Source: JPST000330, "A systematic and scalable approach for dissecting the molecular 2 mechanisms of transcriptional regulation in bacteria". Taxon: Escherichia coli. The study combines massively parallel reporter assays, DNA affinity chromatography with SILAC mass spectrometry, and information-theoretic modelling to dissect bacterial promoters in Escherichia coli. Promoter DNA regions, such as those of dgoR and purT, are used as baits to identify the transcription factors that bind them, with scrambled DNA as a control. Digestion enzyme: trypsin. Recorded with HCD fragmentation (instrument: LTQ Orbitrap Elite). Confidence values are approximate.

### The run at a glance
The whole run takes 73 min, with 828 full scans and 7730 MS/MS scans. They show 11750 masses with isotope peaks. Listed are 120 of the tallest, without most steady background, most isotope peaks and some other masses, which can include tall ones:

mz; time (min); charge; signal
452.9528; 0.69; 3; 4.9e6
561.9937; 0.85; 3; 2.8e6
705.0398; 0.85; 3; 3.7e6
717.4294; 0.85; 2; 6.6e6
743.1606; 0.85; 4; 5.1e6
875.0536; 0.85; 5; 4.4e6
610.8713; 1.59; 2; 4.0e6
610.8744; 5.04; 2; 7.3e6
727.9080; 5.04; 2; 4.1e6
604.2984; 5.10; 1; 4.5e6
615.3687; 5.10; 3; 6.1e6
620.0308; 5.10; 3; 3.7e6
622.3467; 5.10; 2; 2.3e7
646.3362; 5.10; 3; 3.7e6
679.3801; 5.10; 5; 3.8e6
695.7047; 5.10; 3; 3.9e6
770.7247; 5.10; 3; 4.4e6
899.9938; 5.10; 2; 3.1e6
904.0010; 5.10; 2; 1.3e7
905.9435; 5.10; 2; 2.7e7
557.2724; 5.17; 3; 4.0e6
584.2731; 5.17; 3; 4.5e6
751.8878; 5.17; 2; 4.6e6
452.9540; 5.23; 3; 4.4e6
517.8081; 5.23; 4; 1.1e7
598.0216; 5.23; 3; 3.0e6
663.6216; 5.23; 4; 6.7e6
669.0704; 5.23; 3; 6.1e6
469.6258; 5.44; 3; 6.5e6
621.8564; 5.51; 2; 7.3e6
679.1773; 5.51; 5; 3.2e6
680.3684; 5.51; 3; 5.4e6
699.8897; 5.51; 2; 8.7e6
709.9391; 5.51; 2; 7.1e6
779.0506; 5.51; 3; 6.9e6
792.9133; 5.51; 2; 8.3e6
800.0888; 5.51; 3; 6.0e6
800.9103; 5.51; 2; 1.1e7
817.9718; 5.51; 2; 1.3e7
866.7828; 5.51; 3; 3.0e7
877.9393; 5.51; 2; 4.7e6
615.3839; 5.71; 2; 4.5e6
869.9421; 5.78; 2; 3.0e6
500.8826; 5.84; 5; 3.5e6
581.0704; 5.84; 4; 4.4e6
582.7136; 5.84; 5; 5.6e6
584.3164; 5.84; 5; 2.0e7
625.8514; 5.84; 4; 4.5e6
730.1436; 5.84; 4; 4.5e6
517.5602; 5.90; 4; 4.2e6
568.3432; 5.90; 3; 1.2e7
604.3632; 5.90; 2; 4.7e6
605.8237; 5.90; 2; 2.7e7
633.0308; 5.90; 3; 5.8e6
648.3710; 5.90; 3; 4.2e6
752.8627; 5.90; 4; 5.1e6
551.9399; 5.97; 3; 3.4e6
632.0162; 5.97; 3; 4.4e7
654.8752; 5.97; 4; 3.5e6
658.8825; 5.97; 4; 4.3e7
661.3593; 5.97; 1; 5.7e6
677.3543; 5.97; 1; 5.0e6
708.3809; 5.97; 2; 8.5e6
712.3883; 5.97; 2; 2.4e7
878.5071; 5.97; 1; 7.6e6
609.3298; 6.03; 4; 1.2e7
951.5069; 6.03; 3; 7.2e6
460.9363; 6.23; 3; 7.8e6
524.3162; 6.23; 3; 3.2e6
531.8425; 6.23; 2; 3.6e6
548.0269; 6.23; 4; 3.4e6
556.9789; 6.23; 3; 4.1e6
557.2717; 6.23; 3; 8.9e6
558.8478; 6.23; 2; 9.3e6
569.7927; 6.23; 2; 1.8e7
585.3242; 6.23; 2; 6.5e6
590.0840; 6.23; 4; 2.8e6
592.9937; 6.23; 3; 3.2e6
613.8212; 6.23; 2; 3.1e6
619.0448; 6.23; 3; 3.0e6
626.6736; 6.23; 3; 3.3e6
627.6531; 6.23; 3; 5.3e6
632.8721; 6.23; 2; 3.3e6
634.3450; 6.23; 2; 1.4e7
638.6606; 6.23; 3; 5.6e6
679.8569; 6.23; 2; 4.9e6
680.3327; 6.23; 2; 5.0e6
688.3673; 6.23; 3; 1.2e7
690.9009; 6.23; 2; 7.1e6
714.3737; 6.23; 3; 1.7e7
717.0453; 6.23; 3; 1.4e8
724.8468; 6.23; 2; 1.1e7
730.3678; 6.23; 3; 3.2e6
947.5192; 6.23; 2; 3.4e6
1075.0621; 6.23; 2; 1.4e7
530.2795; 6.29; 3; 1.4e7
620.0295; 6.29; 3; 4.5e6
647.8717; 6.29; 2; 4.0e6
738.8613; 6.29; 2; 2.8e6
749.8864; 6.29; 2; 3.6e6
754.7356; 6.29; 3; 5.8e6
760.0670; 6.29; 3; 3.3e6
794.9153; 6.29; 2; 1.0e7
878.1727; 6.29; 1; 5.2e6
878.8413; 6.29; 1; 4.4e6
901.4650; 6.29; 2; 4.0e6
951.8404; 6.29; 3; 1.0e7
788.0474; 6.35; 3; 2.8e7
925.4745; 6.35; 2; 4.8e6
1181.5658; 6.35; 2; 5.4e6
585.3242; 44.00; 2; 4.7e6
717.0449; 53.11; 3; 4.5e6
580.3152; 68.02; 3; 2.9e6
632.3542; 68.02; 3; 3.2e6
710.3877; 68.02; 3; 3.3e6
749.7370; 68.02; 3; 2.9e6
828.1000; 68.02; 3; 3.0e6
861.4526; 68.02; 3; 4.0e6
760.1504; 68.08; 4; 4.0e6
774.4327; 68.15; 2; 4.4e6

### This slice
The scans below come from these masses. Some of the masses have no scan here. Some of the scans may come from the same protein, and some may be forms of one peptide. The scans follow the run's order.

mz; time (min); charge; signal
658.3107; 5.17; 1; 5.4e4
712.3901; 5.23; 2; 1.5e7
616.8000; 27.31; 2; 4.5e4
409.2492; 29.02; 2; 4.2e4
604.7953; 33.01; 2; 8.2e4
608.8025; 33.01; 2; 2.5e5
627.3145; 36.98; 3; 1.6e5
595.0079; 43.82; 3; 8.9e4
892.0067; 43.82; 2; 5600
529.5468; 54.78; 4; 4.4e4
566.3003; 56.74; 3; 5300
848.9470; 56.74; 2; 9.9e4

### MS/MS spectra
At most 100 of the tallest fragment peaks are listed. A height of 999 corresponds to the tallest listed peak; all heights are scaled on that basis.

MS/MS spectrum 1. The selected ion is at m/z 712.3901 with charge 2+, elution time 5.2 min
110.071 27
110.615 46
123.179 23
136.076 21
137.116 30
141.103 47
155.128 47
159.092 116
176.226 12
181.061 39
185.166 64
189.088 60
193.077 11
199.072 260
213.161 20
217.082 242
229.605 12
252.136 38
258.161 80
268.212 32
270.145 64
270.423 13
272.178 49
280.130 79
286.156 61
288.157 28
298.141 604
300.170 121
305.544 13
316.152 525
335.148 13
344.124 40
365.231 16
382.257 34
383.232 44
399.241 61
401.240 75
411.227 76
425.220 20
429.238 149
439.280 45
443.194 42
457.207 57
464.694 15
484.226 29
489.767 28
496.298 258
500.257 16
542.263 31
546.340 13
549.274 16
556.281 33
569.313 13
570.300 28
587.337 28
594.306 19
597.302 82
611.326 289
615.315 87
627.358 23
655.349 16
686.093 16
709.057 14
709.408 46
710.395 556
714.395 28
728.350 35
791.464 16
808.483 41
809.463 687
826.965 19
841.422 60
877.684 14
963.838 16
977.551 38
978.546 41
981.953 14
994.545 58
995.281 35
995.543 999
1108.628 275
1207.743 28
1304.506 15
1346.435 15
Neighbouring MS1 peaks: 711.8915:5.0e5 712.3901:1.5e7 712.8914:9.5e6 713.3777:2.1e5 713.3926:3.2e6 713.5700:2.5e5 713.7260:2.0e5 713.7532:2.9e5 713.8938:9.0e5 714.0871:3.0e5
Sequence: ESVIWVVDGGNIK[Label:13C(6)15N(2)]
How sure: 99%
Source protein: Uncharacterized protein YncE (yncE, P76116)
Fragment matches: y1-H2O 137.116, y1 155.128, W immonium 159.092, internal-VI-CO 185.166, a2 189.088, b2-H2O 199.072, internal-VI 213.161, b2 217.082, internal-WV-CO 258.161, y2 268.212, internal-IW-CO 272.178, internal-WV 286.156, a3 288.157, b3-H2O 298.141, internal-IW 300.170, b3 316.152, internal-DGGN 344.124, y3-NH3 365.231, y3 382.257, internal-VIW 399.241, a4 401.240, b4-H2O 411.227, b4 429.238, y4 439.280, y9-NH3²⁺ 489.767, y5 496.298, b5-H2O 597.302, y6 611.326, b5 615.315, y7 710.395, y8 809.463, y9 995.543, y10 1108.628

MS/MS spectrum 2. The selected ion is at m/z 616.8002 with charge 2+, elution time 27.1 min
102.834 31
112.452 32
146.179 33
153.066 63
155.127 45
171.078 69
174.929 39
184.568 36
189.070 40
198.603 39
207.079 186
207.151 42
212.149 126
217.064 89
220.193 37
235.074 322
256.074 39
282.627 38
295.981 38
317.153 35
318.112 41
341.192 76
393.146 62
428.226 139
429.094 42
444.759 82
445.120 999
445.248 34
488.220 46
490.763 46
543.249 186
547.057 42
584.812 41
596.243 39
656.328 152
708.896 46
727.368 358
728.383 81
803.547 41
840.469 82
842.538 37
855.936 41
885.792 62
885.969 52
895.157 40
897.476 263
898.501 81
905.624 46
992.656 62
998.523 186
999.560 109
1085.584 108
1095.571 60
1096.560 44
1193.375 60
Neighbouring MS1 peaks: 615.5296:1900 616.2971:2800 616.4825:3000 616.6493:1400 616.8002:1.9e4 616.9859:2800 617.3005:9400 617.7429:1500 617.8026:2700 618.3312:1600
Sequence: M[Oxidation]STGLALDSEGK[Label:13C(6)15N(2)]
How sure: 99%
Source protein: Uncharacterized protein YncE (yncE, P76116)
Fragment matches: y1 155.127, b2-CH4SO 171.078, a2 207.079, y2 212.149, b2-H2O 217.064, b2 235.074, b3-H2O 318.112, y3 341.192, b4 393.146, y4 428.226, b5-H2O 488.220, y10-H2O²⁺ 490.763, y5 543.249, y6 656.328, y7 727.368, y8 840.469, y9 897.476, y10 998.523

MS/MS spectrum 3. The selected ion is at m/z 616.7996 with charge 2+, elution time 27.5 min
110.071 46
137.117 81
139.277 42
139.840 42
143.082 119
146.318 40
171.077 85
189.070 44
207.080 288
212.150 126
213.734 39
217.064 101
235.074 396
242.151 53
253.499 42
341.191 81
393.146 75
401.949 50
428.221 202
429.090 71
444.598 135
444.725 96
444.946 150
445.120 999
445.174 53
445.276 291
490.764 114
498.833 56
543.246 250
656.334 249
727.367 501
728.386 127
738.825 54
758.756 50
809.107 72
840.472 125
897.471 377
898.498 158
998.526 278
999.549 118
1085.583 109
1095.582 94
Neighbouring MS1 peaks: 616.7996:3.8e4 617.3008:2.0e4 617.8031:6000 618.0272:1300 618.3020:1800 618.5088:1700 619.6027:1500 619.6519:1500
Same precursor as scan 2 and at about the same time. The peaks in common include that scan's y2, y3, y4, y5, y6, y7, y9 and y10.
Sequence: M[Oxidation]STGLALDSEGK[Label:13C(6)15N(2)]
How sure: 99%
Source protein: Uncharacterized protein YncE (yncE, P76116)
Fragment matches: y1-H2O 137.117, b2-CH4SO 171.077, a2 207.080, y2 212.150, b2-H2O 217.064, b2 235.074, internal-GLA 242.151, y3 341.191, b4 393.146, y4 428.221, y10-H2O²⁺ 490.764, y5 543.246, y6 656.334, y7 727.367, y9 897.471, y10 998.526

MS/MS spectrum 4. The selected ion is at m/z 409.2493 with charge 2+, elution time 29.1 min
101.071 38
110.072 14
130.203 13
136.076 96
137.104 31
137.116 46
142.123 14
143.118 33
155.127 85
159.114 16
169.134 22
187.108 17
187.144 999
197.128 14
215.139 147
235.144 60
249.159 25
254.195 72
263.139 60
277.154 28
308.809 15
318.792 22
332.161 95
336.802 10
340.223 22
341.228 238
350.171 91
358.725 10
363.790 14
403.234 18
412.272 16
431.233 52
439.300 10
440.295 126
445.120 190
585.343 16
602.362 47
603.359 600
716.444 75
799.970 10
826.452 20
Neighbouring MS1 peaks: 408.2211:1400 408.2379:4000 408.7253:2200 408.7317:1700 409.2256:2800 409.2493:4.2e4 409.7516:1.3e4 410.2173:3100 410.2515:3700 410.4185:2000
Sequence: TLYVSVK[Label:13C(6)15N(2)]
How sure: 99%
Source protein: Uncharacterized protein YncE (yncE, P76116)
Fragment matches: Y immonium 136.076, y1-H2O 137.116, y1 155.127, internal-VS-CO 159.114, internal-VS 187.108, a2 187.144, b2-H2O 197.128, b2 215.139, internal-YV-CO 235.144, internal-LY-CO 249.159, y2 254.195, internal-YV 263.139, internal-LY 277.154, internal-YVS-H2O 332.161, y3 341.228, internal-YVS 350.171, y6²⁺ 358.725, y4 440.295, y5-H2O 585.343, y5 603.359, y6 716.444

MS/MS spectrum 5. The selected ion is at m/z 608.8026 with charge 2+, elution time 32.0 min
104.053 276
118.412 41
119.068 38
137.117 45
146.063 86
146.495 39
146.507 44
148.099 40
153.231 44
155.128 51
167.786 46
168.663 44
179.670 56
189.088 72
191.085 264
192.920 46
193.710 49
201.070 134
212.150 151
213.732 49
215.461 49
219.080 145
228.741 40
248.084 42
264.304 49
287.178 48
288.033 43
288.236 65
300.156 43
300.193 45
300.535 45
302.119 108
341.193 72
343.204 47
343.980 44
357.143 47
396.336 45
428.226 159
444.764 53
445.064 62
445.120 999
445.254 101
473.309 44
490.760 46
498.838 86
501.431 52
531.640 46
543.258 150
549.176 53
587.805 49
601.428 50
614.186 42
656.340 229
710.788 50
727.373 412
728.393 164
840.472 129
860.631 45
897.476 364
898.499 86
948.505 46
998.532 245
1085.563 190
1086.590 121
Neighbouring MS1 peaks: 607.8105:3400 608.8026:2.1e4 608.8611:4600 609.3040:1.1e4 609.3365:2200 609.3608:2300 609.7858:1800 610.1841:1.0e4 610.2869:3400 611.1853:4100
Relative to scan 3, this peptide measures about 15.99 Da lighter. Shared peaks include that scan's y2, y3, y4, y5, y6, y7, y9 and y10. Shifted by that mass: that scan's b2 to 219.080.
Sequence: MSTGLALDSEGK[Label:13C(6)15N(2)]
How sure: 99%
Source protein: Uncharacterized protein YncE (yncE, P76116)
Fragment matches: M immonium 104.053, y1-H2O 137.117, y1 155.128, internal-ST 189.088, a2 191.085, b2-H2O 201.070, y2 212.150, b2 219.080, internal-ALD 300.156, b3-H2O 302.119, y3 341.193, y4 428.226, y10-H2O²⁺ 490.760, y5 543.258, y6 656.340, y7 727.373, y9 897.476, y10 998.532, y11 1085.563

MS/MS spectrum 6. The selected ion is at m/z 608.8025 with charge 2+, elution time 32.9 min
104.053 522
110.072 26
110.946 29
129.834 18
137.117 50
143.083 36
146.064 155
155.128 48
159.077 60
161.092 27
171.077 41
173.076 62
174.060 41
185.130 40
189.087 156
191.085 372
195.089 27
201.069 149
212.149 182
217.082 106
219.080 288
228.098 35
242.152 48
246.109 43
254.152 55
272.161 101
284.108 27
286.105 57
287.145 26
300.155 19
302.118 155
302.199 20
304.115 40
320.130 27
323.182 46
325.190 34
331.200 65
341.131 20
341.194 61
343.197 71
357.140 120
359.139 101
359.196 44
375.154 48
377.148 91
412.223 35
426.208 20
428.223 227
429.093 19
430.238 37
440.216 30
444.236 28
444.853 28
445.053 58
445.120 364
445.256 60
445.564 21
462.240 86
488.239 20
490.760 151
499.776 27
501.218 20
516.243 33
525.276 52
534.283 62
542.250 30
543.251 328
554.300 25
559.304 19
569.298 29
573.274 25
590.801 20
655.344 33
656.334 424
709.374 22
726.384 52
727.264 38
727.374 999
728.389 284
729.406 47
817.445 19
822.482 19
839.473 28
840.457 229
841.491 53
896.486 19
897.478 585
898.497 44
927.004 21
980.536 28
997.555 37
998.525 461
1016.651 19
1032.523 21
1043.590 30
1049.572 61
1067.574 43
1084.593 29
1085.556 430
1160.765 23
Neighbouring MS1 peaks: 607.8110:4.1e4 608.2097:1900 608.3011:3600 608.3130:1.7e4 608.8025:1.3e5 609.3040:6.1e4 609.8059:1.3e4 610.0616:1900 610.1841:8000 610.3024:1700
Same precursor as scan 5. Shared peaks include that scan's y3, y4, y5, y6, y7, y9, y10 and y11.
Sequence: MSTGLALDSEGK[Label:13C(6)15N(2)]
How sure: 99%
Source protein: Uncharacterized protein YncE (yncE, P76116)
Fragment matches: M immonium 104.053, y1-H2O 137.117, y1 155.128, internal-TG 159.077, internal-ST-CO 161.092, internal-ST-H2O 171.077, internal-LA 185.130, internal-ST 189.087, a2 191.085, b2-H2O 201.069, y2 212.149, internal-SE 217.082, b2 219.080, internal-STG-H2O 228.098, internal-GLA 242.152, internal-STG 246.109, internal-TGL-H2O 254.152, internal-TGL 272.161, internal-ALD 300.155, b3-H2O 302.118, b3 320.130, y3-H2O 323.182, y3 341.194, internal-TGLA 343.197, b4-H2O 359.139, internal-STGL 359.196, b4 377.148, y8-NH3²⁺ 412.223, y4 428.223, y10-H2O²⁺ 490.760, y11-H2O²⁺ 534.283, y5 543.251, y6 656.334, y7 727.374, y8 840.457, y9 897.478, y10 998.525, y11 1085.556

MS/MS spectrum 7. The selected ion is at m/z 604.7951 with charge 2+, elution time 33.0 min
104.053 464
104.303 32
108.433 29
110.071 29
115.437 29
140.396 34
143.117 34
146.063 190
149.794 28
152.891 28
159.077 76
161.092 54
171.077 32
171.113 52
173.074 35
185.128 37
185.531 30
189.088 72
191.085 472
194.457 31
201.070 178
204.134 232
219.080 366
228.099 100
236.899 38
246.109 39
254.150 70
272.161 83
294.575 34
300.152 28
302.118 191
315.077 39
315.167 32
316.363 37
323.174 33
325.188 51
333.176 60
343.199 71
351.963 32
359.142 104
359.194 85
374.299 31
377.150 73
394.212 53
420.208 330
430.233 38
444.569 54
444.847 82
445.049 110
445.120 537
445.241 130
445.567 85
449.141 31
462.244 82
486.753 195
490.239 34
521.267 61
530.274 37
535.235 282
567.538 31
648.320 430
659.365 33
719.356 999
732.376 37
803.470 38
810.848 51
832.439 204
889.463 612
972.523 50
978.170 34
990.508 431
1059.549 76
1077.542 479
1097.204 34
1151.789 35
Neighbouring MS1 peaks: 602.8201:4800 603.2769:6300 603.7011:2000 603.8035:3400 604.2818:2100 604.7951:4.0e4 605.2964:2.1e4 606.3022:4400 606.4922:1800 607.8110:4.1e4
Compared with scan 6, the neutral mass is about 8.01 Da lighter. The peaks in common include scan 6's b2 and b4. Moved by the same mass: that scan's y2 to 204.134, y3 to 333.176, y4 to 420.208, y5 to 535.235, y6 to 648.320.
Sequence: MSTGLALDSEGK
How sure: 99%
Source protein: Uncharacterized protein YncE (yncE, P76116)
Fragment matches: M immonium 104.053, internal-GL-CO 143.117, internal-TG 159.077, internal-ST-CO 161.092, internal-ST-H2O 171.077, internal-GL 171.113, internal-LA 185.128, internal-ST 189.088, a2 191.085, b2-H2O 201.070, y2 204.134, b2 219.080, internal-STG-H2O 228.099, internal-STG 246.109, internal-TGL-H2O 254.150, internal-TGL 272.161, b3-H2O 302.118, y3-H2O 315.167, y3 333.176, internal-TGLA 343.199, b4-H2O 359.142, internal-STGL 359.194, b4 377.150, y4 420.208, y10-H2O²⁺ 486.753, y11-H2O²⁺ 530.274, y5 535.235, y6 648.320, y7 719.356, y8 832.439, y9 889.463, y10 990.508, y11 1077.542

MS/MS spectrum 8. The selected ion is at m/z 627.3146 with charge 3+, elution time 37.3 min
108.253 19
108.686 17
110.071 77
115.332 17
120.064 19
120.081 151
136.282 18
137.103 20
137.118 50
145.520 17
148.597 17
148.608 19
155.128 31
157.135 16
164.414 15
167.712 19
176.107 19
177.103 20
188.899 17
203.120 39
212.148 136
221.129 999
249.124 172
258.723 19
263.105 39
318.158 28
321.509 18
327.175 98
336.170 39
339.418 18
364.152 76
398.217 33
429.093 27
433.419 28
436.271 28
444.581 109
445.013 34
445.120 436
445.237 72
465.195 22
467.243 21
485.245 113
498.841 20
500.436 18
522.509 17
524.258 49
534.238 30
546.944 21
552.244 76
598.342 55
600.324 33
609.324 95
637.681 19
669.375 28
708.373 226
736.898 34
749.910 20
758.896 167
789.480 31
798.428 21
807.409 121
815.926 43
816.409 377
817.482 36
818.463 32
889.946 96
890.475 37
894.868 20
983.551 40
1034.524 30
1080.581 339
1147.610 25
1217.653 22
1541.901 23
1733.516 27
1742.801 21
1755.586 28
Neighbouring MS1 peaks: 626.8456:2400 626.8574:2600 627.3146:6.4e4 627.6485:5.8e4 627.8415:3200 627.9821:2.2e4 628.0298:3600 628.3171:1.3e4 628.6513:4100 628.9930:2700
Sequence: TFDTPTHPNSLALSADGK[Label:13C(6)15N(2)]
How sure: 99%
Source protein: Uncharacterized protein YncE (yncE, P76116)
Fragment matches: H immonium 110.071, F immonium 120.081, y1-H2O 137.118, y1 155.128, y2 212.148, a2 221.129, b2 249.124, internal-FD 263.105, internal-PTH-H2O 318.158, y3 327.175, internal-PTH 336.170, b3 364.152, y4 398.217, b4 465.195, y5 485.245, y12-H2O²⁺ 600.324, y12²⁺ 609.324, y7 669.375, y14²⁺ 708.373, y15²⁺ 758.896, y16-H2O²⁺ 807.409, y16²⁺ 816.409, y17²⁺ 889.946, y11 1080.581, y12 1217.653

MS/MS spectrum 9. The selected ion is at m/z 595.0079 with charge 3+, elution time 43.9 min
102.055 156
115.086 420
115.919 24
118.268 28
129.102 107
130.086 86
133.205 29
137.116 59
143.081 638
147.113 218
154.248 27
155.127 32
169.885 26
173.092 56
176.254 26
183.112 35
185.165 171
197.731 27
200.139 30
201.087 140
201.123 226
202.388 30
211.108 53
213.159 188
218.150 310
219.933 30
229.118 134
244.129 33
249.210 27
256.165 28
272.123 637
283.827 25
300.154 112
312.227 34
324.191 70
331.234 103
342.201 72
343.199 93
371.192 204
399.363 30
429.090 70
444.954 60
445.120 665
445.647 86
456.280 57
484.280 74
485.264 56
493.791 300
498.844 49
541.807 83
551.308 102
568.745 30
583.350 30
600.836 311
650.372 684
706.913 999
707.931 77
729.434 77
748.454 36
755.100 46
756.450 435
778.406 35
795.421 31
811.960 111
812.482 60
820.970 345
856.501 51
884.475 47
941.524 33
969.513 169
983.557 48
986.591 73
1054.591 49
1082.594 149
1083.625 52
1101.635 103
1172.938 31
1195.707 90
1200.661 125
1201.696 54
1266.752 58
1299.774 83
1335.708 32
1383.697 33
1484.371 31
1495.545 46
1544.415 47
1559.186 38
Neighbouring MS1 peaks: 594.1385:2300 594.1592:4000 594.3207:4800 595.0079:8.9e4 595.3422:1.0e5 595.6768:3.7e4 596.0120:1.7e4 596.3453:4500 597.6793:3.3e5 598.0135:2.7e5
Sequence: AAEVLVVDTRNGNILAK
How sure: 99%
Source protein: Uncharacterized protein YncE (yncE, P76116)
Fragment matches: E immonium 102.055, a2 115.086, y1-H2O 129.102, y1-NH3 130.086, b2 143.081, y1 147.113, internal-AE-CO 173.092, internal-VL-CO 185.165, y2-H2O 200.139, internal-AE 201.087, y2-NH3 201.123, internal-EV-H2O 211.108, internal-VL 213.159, y2 218.150, internal-EV 229.118, a3 244.129, b3 272.123, internal-AEV 300.154, internal-VLV 312.227, internal-EVL-H2O 324.191, y3 331.234, internal-EVL 342.201, a4 343.199, b4 371.192, a5 456.280, b5 484.280, y9²⁺ 493.791, y10²⁺ 551.308, b6 583.350, y11²⁺ 600.836, y12²⁺ 650.372, y13²⁺ 706.913, y7 729.434, y14²⁺ 756.450, y15-H2O²⁺ 811.960, y15²⁺ 820.970, y16²⁺ 856.501, b10 1054.591, y11 1200.661

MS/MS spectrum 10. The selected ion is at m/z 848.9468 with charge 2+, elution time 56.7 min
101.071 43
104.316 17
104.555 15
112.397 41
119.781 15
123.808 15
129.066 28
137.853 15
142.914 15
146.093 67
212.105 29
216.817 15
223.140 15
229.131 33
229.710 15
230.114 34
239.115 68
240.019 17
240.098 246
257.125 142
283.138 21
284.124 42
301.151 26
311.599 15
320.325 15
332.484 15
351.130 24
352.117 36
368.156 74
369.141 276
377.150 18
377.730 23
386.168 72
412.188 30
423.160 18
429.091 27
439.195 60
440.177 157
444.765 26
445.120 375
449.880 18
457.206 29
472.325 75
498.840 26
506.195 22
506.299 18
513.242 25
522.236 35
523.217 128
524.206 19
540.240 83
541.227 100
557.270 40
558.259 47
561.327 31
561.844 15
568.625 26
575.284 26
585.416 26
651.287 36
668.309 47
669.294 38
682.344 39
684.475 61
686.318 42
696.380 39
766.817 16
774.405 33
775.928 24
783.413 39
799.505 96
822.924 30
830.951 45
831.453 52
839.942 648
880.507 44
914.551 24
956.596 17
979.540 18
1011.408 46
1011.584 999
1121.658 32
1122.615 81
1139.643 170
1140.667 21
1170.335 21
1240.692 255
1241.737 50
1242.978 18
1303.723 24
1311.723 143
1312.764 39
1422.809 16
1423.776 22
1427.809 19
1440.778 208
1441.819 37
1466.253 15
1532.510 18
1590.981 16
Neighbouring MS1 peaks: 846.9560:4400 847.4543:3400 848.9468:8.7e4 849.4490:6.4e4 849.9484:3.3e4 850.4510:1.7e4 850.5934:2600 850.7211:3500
Sequence: QQEATQPDDVIRIAL
How sure: 99%
Source protein: Uncharacterized protein YncE (yncE, P76116)
Fragment matches: a1 101.071, internal-TQ-H2O 212.105, a2 229.131, internal-TQ 230.114, b2-H2O 239.115, b2-NH3 240.098, b2 257.125, internal-ATQ 301.151, b3-H2O 368.156, b3-NH3 369.141, b3 386.168, b4-H2O 439.195, b4-NH3 440.177, b4 457.206, y4 472.325, y9²⁺ 506.299, b5-H2O 540.240, b5-NH3 541.227, b5 558.259, y10-H2O²⁺ 561.327, y5 585.416, b6-H2O 668.309, b6-NH3 669.294, b12-H2O²⁺ 682.344, y6 684.475, b6 686.318, b14-H2O²⁺ 774.405, b14²⁺ 783.413, y7 799.505, precursor-H2O²⁺ 839.942, y9 1011.584, y10-NH3 1122.615, y10 1139.643, y11 1240.692, y12 1311.723, y13 1440.778

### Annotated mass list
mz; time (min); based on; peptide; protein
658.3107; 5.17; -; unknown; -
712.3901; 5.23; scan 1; ESVIWVVDGGNIK[Label:13C(6)15N(2)]; yncE
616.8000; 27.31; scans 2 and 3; M[Oxidation]STGLALDSEGK[Label:13C(6)15N(2)]; yncE
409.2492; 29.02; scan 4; TLYVSVK[Label:13C(6)15N(2)]; yncE
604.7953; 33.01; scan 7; MSTGLALDSEGK; yncE
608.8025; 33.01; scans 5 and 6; MSTGLALDSEGK[Label:13C(6)15N(2)]; yncE
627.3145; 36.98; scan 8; TFDTPTHPNSLALSADGK[Label:13C(6)15N(2)]; yncE
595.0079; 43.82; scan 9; AAEVLVVDTRNGNILAK; yncE
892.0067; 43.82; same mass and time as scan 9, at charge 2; AAEVLVVDTRNGNILAK; yncE
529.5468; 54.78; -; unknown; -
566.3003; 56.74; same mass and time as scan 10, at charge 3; QQEATQPDDVIRIAL; yncE
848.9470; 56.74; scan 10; QQEATQPDDVIRIAL; yncE

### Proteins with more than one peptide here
- Scans 1, 2, 3, 4, 5, 6, 7, 8, 9 and 10: 6 peptides of Uncharacterized protein YncE (yncE, P76116). These scans cover residues 163-175, 186-197, 252-268, 309-333 and 339-353 of its 353 residues.